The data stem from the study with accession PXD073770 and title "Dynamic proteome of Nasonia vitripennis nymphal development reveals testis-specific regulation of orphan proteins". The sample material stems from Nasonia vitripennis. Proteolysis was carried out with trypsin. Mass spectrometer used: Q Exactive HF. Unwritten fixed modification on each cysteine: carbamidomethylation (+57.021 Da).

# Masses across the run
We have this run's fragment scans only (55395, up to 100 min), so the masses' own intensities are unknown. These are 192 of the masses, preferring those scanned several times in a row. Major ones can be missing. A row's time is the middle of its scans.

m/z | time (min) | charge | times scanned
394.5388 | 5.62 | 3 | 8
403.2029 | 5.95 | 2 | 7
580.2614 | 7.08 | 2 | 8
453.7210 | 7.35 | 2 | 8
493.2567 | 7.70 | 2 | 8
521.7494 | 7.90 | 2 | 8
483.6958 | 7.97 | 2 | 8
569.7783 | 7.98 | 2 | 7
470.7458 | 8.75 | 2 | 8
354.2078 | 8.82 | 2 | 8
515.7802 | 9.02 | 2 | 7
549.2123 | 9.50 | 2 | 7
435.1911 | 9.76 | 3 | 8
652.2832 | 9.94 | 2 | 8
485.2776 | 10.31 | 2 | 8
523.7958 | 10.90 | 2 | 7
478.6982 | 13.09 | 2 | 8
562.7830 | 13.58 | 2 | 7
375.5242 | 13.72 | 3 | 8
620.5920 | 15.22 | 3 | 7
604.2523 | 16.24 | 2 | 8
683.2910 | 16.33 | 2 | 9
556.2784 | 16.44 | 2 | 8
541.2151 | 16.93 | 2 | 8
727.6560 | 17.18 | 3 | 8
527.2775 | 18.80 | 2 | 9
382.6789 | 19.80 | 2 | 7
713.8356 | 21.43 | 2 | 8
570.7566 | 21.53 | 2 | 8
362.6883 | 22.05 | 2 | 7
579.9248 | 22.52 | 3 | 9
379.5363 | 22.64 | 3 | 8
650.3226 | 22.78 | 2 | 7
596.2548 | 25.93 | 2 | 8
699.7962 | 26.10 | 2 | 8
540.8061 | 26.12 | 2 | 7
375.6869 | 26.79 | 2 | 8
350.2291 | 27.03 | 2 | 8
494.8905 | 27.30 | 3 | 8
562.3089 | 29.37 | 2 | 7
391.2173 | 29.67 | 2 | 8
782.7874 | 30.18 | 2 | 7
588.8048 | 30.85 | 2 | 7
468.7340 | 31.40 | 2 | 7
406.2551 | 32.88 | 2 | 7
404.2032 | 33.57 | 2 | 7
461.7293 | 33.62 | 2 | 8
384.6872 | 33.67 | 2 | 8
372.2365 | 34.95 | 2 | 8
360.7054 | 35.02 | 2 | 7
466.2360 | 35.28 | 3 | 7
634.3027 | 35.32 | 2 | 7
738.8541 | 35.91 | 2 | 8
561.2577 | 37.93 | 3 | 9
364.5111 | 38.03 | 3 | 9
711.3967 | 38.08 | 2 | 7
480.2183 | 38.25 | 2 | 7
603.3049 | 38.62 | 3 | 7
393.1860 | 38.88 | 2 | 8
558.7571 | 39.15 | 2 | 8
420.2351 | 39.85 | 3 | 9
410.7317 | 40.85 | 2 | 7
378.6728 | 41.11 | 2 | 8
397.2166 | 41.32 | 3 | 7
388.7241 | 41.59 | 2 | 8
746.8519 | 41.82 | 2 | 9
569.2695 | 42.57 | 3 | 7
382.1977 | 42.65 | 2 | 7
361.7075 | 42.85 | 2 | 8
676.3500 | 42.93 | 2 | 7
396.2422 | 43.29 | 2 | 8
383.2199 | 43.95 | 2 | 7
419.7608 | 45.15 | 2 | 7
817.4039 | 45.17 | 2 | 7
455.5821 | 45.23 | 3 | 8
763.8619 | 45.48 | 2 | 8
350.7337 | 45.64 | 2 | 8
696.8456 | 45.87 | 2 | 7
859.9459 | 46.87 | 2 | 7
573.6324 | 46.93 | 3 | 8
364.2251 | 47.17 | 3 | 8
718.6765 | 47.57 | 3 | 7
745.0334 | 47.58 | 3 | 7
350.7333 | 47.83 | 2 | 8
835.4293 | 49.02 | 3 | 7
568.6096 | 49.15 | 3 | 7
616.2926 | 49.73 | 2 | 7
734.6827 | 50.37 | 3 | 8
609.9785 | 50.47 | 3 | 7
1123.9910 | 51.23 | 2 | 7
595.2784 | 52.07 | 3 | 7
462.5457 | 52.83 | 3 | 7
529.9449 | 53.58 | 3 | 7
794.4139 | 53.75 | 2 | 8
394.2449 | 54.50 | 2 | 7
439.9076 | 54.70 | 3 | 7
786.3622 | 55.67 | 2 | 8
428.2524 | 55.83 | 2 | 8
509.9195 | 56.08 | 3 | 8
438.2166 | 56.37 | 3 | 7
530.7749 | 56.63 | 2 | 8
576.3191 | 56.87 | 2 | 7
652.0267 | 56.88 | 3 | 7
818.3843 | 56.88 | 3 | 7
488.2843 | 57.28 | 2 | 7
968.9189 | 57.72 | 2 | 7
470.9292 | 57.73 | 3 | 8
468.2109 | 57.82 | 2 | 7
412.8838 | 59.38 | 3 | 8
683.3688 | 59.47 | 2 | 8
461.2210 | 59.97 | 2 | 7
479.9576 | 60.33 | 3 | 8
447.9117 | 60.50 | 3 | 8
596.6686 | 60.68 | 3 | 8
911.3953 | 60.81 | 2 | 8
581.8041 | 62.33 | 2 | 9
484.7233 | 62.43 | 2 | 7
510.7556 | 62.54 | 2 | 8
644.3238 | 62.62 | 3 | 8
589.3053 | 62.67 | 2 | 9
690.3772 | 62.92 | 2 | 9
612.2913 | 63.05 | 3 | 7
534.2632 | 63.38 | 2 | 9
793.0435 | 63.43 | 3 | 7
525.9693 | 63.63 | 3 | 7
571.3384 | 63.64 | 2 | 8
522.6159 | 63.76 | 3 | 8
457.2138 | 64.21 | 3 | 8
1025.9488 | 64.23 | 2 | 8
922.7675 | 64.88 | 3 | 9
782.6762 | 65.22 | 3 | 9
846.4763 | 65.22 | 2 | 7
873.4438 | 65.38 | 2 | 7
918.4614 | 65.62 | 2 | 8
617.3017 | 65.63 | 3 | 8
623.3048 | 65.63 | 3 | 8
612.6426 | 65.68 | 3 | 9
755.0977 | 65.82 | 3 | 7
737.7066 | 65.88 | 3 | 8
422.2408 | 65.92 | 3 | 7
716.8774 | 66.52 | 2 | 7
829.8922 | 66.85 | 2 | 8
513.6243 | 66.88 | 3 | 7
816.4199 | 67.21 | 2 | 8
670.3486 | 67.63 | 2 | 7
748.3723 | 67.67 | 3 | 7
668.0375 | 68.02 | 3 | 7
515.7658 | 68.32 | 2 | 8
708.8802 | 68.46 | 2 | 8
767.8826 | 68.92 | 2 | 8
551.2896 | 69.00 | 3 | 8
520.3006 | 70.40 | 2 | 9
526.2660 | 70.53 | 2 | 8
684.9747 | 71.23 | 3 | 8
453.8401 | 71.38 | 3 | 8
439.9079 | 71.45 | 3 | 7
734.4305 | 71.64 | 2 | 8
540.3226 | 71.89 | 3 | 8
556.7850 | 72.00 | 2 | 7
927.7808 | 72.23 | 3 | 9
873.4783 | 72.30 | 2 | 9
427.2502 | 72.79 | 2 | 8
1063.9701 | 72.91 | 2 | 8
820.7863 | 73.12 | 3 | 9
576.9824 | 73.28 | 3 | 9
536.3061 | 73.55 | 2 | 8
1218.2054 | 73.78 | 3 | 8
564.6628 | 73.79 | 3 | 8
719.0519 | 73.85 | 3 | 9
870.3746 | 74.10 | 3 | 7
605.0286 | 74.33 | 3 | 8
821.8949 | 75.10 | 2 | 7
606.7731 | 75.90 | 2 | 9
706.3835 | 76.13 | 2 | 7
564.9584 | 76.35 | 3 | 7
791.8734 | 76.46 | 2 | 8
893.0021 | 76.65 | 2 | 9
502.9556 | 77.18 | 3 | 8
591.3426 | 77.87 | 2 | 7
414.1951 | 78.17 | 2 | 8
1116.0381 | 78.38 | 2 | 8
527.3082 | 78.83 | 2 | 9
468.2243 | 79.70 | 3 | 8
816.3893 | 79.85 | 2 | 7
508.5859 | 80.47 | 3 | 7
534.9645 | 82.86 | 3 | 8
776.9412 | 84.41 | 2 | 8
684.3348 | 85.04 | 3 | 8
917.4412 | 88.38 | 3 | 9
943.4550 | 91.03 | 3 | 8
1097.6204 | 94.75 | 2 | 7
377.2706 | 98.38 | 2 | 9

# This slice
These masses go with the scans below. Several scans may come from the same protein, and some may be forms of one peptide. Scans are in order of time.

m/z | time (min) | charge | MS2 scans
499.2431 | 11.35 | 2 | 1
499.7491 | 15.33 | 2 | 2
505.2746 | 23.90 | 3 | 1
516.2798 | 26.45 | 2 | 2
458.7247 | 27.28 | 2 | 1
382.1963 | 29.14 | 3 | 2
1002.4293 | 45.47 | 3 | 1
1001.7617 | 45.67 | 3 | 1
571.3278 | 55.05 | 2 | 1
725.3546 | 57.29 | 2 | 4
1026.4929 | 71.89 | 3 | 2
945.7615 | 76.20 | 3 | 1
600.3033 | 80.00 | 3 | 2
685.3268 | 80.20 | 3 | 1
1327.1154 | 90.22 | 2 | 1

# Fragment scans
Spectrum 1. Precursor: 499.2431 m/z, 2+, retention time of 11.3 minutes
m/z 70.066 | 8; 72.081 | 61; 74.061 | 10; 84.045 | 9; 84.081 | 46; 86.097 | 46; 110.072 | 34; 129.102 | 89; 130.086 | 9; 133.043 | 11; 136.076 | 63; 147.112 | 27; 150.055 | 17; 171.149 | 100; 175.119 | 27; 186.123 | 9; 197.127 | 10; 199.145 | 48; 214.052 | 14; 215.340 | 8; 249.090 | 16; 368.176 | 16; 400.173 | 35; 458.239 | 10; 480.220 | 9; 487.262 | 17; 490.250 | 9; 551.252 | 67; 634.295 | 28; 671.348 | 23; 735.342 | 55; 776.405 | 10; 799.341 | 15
Peaks accounted for:
  175.119 y1 +R
  480.220 y4 +SAM(+15.99)
  551.252 y5 +A
  799.341 y7 +TM(+15.99)
  400.173 y7 2+
  199.145 b2 +VV
  487.262 y5-CH4SO
  634.295 y6-CH4SO
  735.342 y7-CH4SO
  368.176 y7-CH4SO 2+
  171.149 a2
  72.081 V immonium
  74.061 T immonium
Rank 1: VVTM(+15.99)ASAM(+15.99)R [high, 98%]
Protein: COP9 signalosome complex subunit 4 (A0A7M7G989)

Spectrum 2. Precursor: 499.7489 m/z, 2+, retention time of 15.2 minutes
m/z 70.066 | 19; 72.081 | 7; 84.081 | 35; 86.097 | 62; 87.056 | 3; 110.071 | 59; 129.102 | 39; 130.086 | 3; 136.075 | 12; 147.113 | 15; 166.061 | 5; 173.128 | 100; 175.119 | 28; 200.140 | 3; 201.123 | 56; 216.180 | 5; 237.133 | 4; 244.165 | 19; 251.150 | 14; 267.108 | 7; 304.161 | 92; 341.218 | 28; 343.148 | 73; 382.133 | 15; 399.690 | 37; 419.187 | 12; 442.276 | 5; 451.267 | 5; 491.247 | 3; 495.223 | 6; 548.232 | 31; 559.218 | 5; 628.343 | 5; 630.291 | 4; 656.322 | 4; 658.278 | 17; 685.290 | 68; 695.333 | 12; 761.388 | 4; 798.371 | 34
Peaks accounted for:
  175.119 y1 +R
  304.161 y2 +E
  419.187 y3 +D
  548.232 y4 +E
  685.290 y5 +H
  343.148 y5 2+
  798.371 y6 +I
  399.690 y6 2+
  201.123 b2 +SI
  451.267 b4 +IH
  695.333 b6 +ED
  173.128 a2
  251.150 int IH
  267.108 int HE
  382.133 int HED
  86.097 L/I immonium
  110.071 H immonium
Rank 1: SIIHEDER [high, 99%]
Protein: COP9 signalosome complex subunit 4 (A0A7M7G989)

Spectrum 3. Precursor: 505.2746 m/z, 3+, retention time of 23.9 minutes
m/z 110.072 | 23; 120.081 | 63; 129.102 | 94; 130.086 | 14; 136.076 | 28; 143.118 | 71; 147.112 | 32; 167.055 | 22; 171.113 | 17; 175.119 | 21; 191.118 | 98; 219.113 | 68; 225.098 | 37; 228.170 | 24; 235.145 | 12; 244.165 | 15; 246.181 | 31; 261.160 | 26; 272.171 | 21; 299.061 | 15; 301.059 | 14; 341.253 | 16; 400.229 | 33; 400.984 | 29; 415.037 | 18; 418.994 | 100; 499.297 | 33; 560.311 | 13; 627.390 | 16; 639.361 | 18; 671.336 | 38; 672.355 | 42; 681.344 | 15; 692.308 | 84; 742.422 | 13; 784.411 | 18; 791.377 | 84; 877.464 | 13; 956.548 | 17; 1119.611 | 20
Peaks accounted for:
  175.119 y1 +R
  272.171 y2 +P
  400.229 y3 +Q
  499.297 y4 +V
  627.390 y5 +K
  742.422 y6 +D
  956.548 y8 +TL
  1119.611 y9 +Y
  560.311 y9 2+
  672.355 y11 2+ +SH
  171.113 b2 +AV
  143.118 a2
  110.072 H immonium
  136.076 Y immonium
Rank 1: AVSHYTLDKVQPR [high, 99%]
Protein: COP9 signalosome complex subunit 4 (A0A7M7G989)

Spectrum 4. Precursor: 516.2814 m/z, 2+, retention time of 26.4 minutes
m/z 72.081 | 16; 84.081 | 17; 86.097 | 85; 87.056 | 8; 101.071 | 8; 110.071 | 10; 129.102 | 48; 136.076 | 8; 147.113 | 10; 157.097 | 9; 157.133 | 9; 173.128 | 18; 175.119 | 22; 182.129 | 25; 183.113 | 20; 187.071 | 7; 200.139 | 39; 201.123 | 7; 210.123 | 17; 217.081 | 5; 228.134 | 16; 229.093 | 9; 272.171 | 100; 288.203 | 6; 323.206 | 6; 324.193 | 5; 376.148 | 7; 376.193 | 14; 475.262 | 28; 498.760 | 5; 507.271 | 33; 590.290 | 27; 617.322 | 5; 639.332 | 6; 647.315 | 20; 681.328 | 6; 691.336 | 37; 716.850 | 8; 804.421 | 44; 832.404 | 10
Peaks accounted for:
  175.119 y1 +R
  376.193 y3 +SN
  475.262 y4 +V
  590.290 y5 +D
  691.336 y6 +T
  804.421 y7 +L
  228.134 b2 +QV
  210.123 b2-H2O
  323.206 b3-H2O
  324.193 b3-NH3
  639.332 b6-NH3
  101.071 a1
  200.139 a2
  507.271 precursor-H2O 2+
  217.081 int TD
  72.081 V immonium
  86.097 L/I immonium
  87.056 N immonium
Rank 1: QVLTDVSNR [fairly high, 90%]
Protein: COP9 signalosome complex subunit 4 (A0A7M7G989)

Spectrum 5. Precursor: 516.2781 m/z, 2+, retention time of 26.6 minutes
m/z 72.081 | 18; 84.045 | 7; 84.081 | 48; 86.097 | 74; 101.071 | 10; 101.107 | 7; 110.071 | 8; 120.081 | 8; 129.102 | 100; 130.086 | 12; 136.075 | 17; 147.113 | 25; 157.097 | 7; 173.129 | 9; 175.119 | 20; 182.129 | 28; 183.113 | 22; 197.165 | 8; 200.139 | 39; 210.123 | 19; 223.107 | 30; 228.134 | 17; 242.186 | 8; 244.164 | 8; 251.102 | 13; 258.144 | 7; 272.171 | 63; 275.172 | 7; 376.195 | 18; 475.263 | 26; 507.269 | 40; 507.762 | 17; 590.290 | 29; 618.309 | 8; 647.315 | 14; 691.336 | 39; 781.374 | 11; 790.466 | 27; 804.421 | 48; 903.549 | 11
The same precursor as scan 4 and at about the same time. Shared peaks include that scan's b2, y1, y3, y4, y5, y6 and y7.
Peaks accounted for:
  175.119 y1 +R
  376.195 y3 +SN
  475.263 y4 +V
  590.290 y5 +D
  691.336 y6 +T
  804.421 y7 +L
  228.134 b2 +QV
  210.123 b2-H2O
  101.071 a1
  200.139 a2
  507.269 precursor-H2O 2+
  507.762 precursor-NH3 2+
  72.081 V immonium
  84.045 Q-NH3 immonium
  86.097 L/I immonium
Rank 1: QVLTDVSNR [high, 99%]
Protein: COP9 signalosome complex subunit 4 (A0A7M7G989)

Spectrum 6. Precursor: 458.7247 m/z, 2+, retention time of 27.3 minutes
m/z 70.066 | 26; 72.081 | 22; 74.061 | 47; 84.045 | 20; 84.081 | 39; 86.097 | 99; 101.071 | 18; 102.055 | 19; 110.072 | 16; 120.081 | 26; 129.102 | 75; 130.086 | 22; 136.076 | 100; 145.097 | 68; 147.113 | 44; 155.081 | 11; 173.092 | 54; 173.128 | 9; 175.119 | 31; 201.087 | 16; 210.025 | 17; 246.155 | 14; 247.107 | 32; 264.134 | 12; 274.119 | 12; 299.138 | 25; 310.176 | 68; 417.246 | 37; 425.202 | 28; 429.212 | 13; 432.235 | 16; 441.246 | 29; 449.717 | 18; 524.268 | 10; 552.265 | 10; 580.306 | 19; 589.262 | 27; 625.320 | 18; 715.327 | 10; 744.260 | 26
Peaks accounted for:
  147.113 y1 +K
  310.176 y2 +Y
  425.202 y3 +D
  524.268 y4 +V
  625.320 y5 +T
  129.102 y1-H2O
  130.086 y1-NH3
  274.119 b2-H2O
  589.262 b5-H2O
  101.071 a1
  264.134 a2
  449.717 precursor-H2O 2+
  72.081 V immonium
  74.061 T immonium
  84.045 Q-NH3 immonium
  84.081 K-NH3 immonium
  136.076 Y immonium
Rank 1: QYTVDYK [high, 99%]
Protein: COP9 signalosome complex subunit 4 (A0A7M7G989)

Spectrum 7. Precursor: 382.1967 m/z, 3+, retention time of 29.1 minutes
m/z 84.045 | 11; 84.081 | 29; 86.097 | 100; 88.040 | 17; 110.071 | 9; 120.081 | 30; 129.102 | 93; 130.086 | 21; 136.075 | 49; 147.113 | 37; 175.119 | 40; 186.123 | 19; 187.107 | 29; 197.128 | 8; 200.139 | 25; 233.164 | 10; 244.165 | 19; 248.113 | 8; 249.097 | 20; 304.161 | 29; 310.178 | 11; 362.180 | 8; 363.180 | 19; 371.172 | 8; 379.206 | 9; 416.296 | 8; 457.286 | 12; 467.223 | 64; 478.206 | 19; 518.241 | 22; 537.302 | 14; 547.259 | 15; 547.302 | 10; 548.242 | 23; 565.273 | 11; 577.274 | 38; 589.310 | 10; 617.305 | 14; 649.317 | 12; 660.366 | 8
Peaks accounted for:
  175.119 y1 +R
  304.161 y2 +E
  467.223 y3 +Y
  379.206 b3 +QHL
  565.273 b5 +AD
  248.113 b2-H2O
  249.097 b2-NH3
  362.180 b3-NH3
  547.259 b5-H2O
  548.242 b5-NH3
  84.045 E-H2O immonium
  86.097 L/I immonium
  88.040 D immonium
  110.071 H immonium
  136.075 Y immonium
Rank 1: QHLADIYER [high, 99%]
Protein: COP9 signalosome complex subunit 4 (A0A7M7G989)

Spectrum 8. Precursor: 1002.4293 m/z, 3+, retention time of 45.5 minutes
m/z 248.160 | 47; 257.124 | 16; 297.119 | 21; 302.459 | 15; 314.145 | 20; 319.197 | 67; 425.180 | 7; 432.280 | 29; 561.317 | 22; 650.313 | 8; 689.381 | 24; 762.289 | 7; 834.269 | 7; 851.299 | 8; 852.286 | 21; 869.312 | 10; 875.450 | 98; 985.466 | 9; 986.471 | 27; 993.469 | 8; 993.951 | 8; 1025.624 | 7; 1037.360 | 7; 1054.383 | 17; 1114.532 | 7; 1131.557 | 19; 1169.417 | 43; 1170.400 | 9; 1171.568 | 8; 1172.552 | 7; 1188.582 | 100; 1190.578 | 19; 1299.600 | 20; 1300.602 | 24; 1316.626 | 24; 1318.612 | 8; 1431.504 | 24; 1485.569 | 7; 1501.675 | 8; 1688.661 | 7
Peaks accounted for:
  248.160 y2 +TK
  319.197 y3 +A
  432.280 y4 +L
  561.317 y5 +E
  689.381 y6 +Q
  875.450 y8 +GE
  1131.557 y10 +QQ
  1188.582 y11 +G
  1316.626 y12 +Q
  869.312 b9
  1054.383 b12 +GGA
  1169.417 b13 +D
  1431.504 b15 +FD
  986.471 y9-NH3
  1114.532 y10-NH3
  1171.568 y11-NH3
  1299.600 y12-NH3
  650.313 y12-NH3 2+
  851.299 b9-H2O
  852.286 b9-NH3
  1037.360 b12-NH3
  257.124 int QQ
  314.145 int GQQ
  1300.602 y12-NH3 isotope
Rank 1: YGNSGGM(+15.99)DAGGADFDAGQQGQQGEQELATK as its M+2 isotope [fairly high, 90%]
Protein: Transcriptional activator protein Pur-beta (100117729, A0A7M7H5A8)

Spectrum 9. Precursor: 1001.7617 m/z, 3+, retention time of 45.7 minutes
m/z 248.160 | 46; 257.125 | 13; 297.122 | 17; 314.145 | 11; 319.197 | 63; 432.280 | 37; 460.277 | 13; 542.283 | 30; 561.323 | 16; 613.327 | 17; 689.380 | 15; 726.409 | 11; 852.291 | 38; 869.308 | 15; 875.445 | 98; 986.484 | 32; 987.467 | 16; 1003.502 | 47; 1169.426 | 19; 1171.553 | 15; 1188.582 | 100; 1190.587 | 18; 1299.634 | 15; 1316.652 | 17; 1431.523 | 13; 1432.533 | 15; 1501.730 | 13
Peaks accounted for:
  248.160 y2 +TK
  319.197 y3 +A
  432.280 y4 +L
  561.323 y5 +E
  689.380 y6 +Q
  875.445 y8 +GE
  1003.502 y9 +Q
  1188.582 y11 +GQ
  1316.652 y12 +Q
  1501.730 y14 +GQ
  869.308 b9
  1169.426 b13
  1431.523 b15 +FD
  986.484 y9-NH3
  1171.553 y11-NH3
  852.291 b9-NH3
  257.125 int QQ
  314.145 int GQQ
  1432.533 b15 isotope
Rank 1: YGNSGGM(+15.99)DAGGADFDAGQQGQQGEQELATK [fairly high, 90%]
Protein: Transcriptional activator protein Pur-beta (100117729, A0A7M7H5A8)

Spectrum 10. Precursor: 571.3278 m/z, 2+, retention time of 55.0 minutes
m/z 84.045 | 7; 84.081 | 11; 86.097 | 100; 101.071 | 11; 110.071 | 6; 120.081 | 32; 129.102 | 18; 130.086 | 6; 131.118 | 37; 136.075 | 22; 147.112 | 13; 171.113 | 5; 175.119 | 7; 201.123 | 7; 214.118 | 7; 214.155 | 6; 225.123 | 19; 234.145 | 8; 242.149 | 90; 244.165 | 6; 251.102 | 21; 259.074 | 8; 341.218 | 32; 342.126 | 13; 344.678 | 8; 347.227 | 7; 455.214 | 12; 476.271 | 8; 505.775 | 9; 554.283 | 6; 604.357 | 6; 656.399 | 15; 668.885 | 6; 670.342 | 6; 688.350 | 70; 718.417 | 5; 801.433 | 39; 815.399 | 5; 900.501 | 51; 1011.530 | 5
Peaks accounted for:
  147.112 y1 +K
  234.145 y2 +S
  347.227 y3 +I
  476.271 y4 +E
  688.350 y6 +PD
  344.678 y6 2+
  801.433 y7 +L
  900.501 y8 +V
  242.149 b2 +LQ
  341.218 b3 +V
  129.102 y1-H2O
  130.086 y1-NH3
  670.342 y6-H2O
  1011.530 y9-NH3
  505.775 y9-H2O 2+
  225.123 b2-NH3
  214.155 a2
  201.123 int IS
  342.126 int PDE
  455.214 int LPDE
  84.045 E-H2O immonium
  84.081 K-NH3 immonium
  86.097 L/I immonium
  101.071 Q immonium
Rank 1: LQVLPDEISK [high, 99%]
Protein: COP9 signalosome complex subunit 4 (A0A7M7G989)

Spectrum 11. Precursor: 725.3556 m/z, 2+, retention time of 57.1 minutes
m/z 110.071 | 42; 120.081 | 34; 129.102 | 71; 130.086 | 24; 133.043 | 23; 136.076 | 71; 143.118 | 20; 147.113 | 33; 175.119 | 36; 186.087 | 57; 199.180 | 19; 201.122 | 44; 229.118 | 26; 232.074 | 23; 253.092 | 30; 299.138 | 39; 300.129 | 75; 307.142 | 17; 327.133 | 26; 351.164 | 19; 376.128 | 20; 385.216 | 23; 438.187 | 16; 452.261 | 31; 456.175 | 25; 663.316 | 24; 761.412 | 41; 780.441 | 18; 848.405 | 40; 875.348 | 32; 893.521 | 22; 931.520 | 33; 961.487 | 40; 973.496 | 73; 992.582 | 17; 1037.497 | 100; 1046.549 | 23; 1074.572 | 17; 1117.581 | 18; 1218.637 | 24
Peaks accounted for:
  175.119 y1 +R
  761.412 y7
  931.520 y9 +GL
  1046.549 y10 +D
  1117.581 y11 +A
  1218.637 y12 +T
  232.074 b2 +AC
  385.216 y3-H2O
  133.043 C(cam) immonium
Rank 1: ACTADGLGSTILDR [fairly high, 90%]
Protein: COP9 signalosome complex subunit 4 (A0A7M7G989)

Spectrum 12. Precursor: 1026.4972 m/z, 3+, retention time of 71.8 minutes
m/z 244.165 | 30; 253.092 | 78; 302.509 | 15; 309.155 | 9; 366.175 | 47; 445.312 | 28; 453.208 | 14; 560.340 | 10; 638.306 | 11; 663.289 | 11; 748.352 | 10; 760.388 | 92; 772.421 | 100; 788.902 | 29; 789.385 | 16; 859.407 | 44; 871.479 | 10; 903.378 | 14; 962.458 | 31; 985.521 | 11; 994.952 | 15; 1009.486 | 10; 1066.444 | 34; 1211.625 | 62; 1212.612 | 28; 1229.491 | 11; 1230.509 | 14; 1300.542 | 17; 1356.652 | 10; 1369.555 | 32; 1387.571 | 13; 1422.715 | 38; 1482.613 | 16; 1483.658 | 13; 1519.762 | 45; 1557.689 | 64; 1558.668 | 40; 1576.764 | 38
Peaks accounted for:
  445.312 y4
  560.340 y5 +D
  772.421 y7 +PD
  871.479 y8 +V
  985.521 y9 +N
  1211.625 y11 +PE
  1422.715 y13 +PN
  1519.762 y14 +P
  760.388 y14 2+
  788.902 y15 2+ +G
  253.092 b2 +DH
  366.175 b3 +L
  453.208 b4 +S
  903.378 b8
  1066.444 b9 +Y
  1229.491 b10 +Y
  1300.542 b11 +A
  1387.571 b12 +S
  1557.689 b14 +LG
  1369.555 b12-H2O
  309.155 int PPN
Rank 1: DHLSTFSDYYASLGPPNPENVPDDGKLK as its M+1 isotope [high, 99%]
Protein: Transcriptional activator protein Pur-beta (100117729, A0A7M7H5A8)

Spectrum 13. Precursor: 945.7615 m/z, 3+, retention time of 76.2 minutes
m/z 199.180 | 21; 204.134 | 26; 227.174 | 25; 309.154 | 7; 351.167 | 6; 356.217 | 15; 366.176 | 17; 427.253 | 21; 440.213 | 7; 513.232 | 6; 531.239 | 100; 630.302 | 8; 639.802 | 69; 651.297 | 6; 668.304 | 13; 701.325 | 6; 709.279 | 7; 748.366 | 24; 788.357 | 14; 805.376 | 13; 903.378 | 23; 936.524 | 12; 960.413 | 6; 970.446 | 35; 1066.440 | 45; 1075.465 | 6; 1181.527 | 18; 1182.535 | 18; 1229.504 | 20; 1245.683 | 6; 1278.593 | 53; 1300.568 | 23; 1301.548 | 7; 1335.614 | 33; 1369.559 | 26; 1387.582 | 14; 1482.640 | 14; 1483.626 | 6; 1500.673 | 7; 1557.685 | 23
Peaks accounted for:
  204.134 y2 +GK
  531.239 y5 +PDD
  630.302 y6 +V
  970.446 y9 +PEN
  1181.527 y11 +PN
  1278.593 y12 +P
  639.802 y12 2+
  1335.614 y13 +G
  668.304 y13 2+
  366.176 b3 +DHL
  701.325 b6 +STF
  351.167 b6 2+
  788.357 b7 +S
  903.378 b8 +D
  1066.440 b9 +Y
  1229.504 b10 +Y
  1387.582 b12 +AS
  1500.673 b13 +L
  1557.685 b14 +G
  513.232 y5-H2O
  1369.559 b12-H2O
  1482.640 b13-H2O
  309.154 int PPN
  440.213 int PENV
  1182.535 y11 isotope
Rank 1: DHLSTFSDYYASLGPPNPENVPDDGK [high, 99%]
Protein: Transcriptional activator protein Pur-beta (100117729, A0A7M7H5A8)

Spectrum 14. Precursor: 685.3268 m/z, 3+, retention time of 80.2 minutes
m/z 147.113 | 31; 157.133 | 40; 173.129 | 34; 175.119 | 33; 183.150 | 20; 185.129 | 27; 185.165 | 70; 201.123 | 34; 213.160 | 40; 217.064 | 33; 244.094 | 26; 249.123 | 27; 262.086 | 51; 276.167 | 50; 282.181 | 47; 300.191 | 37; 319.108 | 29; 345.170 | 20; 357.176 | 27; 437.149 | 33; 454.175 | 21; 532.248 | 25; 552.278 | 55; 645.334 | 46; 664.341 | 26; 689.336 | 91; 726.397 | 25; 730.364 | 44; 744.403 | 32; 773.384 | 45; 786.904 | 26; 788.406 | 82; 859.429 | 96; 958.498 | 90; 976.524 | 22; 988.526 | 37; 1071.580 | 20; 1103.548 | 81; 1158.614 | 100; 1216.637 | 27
Peaks accounted for:
  175.119 y1 +R
  276.167 y2 +T
  552.278 y4 +FE
  689.336 y5 +H
  345.170 y5 2+
  788.406 y6 +V
  988.526 y8 +SI
  1103.548 y9 +D
  1216.637 y10 +I
  730.364 y12 2+ +DQ
  786.904 y13 2+ +I
  262.086 b2 +M(+15.99)N
  319.108 b3 +G
  664.341 y11-NH3 2+
  859.429 y14-H2O 2+
  173.129 int SI-CO
  201.123 int SI
  244.094 int DQ
  357.176 int IDQ
Rank 1: M(+15.99)NGYIDQIDSIVHFETR [high, 99%]
Protein: COP9 signalosome complex subunit 4 (A0A7M7G989)
Another precursor seems to contribute: LVSIVDVIDQNR, charge 2, m/z 685.89; its peaks: b2 213.160, b3 300.191, y4 532.248, y5 645.334, y6 744.403, y8 958.498, y9 1071.580, y10 1158.614

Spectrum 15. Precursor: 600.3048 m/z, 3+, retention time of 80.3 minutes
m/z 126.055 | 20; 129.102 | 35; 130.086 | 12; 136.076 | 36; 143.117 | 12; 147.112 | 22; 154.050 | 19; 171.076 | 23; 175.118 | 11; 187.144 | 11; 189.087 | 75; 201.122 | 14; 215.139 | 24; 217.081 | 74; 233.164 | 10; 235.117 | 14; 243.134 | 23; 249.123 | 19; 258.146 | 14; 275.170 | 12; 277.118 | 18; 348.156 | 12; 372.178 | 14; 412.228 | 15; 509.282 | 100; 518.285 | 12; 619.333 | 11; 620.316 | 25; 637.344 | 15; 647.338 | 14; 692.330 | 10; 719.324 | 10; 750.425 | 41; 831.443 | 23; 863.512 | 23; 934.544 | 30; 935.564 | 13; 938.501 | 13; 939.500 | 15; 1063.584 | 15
Peaks accounted for:
  147.112 y1 +K
  275.170 y2 +Q
  412.228 y3 +H
  509.282 y4 +P
  637.344 y5 +Q
  750.425 y6 +L
  863.512 y7 +L
  934.544 y8 +A
  1063.584 y9 +E
  217.081 b2 +SE
  129.102 y1-H2O
  130.086 y1-NH3
  258.146 y2-NH3
  620.316 y5-NH3
  189.087 a2
  215.139 int EL-CO
  235.117 int PH
  243.134 int EL
  249.123 int EF-CO
  277.118 int EF
  348.156 int FEA
  372.178 int ELE
Rank 1: SELEEFEALLQPHQK as its M+1 isotope [high, 99%]
Protein: COP9 signalosome complex subunit 4 (A0A7M7G989)

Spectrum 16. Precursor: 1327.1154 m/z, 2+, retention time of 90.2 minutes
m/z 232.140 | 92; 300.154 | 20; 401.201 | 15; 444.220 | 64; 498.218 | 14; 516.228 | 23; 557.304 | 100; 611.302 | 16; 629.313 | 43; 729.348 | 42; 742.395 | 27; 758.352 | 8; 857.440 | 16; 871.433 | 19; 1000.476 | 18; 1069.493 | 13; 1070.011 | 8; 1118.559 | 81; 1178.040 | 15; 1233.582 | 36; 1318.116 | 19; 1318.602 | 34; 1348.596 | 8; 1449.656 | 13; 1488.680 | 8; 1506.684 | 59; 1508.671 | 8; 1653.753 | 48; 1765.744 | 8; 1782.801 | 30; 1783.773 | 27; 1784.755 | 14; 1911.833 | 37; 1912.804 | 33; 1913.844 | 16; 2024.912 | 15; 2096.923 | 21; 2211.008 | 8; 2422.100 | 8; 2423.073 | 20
Peaks accounted for:
  232.140 y2 +GR
  444.220 y4 +PD
  557.304 y5 +L
  729.348 y7 +GD
  857.440 y8 +K
  1118.559 y11 +GGF
  1233.582 y12 +D
  1348.596 y13 +D
  1449.656 y14 +T
  1506.684 y15 +G
  1653.753 y16 +F
  1782.801 y17 +E
  1911.833 y18 +E
  2024.912 y19 +L
  1069.493 y20 2+ +L
  300.154 b3 +DAL
  401.201 b4 +T
  516.228 b5 +D
  629.313 b6 +L
  742.395 b7 +L
  871.433 b8 +E
  1000.476 b9 +E
  2096.923 b20
  2422.100 b23 +LPD
  1488.680 y15-H2O
  1765.744 y17-NH3
  498.218 b5-H2O
  611.302 b6-H2O
  1318.116 precursor-H2O 2+
  1318.602 precursor-NH3 2+
Rank 1: DALTDLLEEFGTDDGGFKGDLPDGR [high, 99%]
Protein: Transcriptional activator protein Pur-beta (100117729, A0A7M7H5A8)

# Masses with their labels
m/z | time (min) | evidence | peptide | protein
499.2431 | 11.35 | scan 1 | VVTM(+15.99)ASAM(+15.99)R | COP9 signalosome complex subunit 4 (A0A7M7G989)
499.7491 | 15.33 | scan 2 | SIIHEDER | COP9 signalosome complex subunit 4 (A0A7M7G989)
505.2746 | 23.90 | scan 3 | AVSHYTLDKVQPR | COP9 signalosome complex subunit 4 (A0A7M7G989)
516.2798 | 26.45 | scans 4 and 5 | QVLTDVSNR | COP9 signalosome complex subunit 4 (A0A7M7G989)
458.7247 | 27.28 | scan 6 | QYTVDYK | COP9 signalosome complex subunit 4 (A0A7M7G989)
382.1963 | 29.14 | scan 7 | QHLADIYER | COP9 signalosome complex subunit 4 (A0A7M7G989)
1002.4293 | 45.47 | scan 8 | YGNSGGM(+15.99)DAGGADFDAGQQGQQGEQELATK as its M+2 isotope | Transcriptional activator protein Pur-beta (A0A7M7H5A8)
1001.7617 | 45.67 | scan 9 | YGNSGGM(+15.99)DAGGADFDAGQQGQQGEQELATK | Transcriptional activator protein Pur-beta (A0A7M7H5A8)
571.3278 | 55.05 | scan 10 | LQVLPDEISK | COP9 signalosome complex subunit 4 (A0A7M7G989)
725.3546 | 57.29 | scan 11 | ACTADGLGSTILDR | COP9 signalosome complex subunit 4 (A0A7M7G989)
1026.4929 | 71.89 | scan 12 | DHLSTFSDYYASLGPPNPENVPDDGKLK as its M+1 isotope | Transcriptional activator protein Pur-beta (A0A7M7H5A8)
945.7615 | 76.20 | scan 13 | DHLSTFSDYYASLGPPNPENVPDDGK | Transcriptional activator protein Pur-beta (A0A7M7H5A8)
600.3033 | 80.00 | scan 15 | SELEEFEALLQPHQK as its M+1 isotope | COP9 signalosome complex subunit 4 (A0A7M7G989)
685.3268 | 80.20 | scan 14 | M(+15.99)NGYIDQIDSIVHFETR | COP9 signalosome complex subunit 4 (A0A7M7G989)
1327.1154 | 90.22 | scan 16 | DALTDLLEEFGTDDGGFKGDLPDGR | Transcriptional activator protein Pur-beta (A0A7M7H5A8)

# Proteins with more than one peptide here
- Scans 1, 2, 3, 4, 5, 6, 7, 10, 11, 14 and 15: 10 peptides of COP9 signalosome complex subunit 4 (A0A7M7G989). These scans cover residues 2-10, 68-99, 112-120, 142-148, 219-226, 280-308 and 354-370 of its 412 residues.
- Scans 8, 9, 12, 13 and 16: 4 peptides of Transcriptional activator protein Pur-beta (100117729, A0A7M7H5A8). These scans cover residues 14-43, 91-118 and 173-197 of its 328 residues.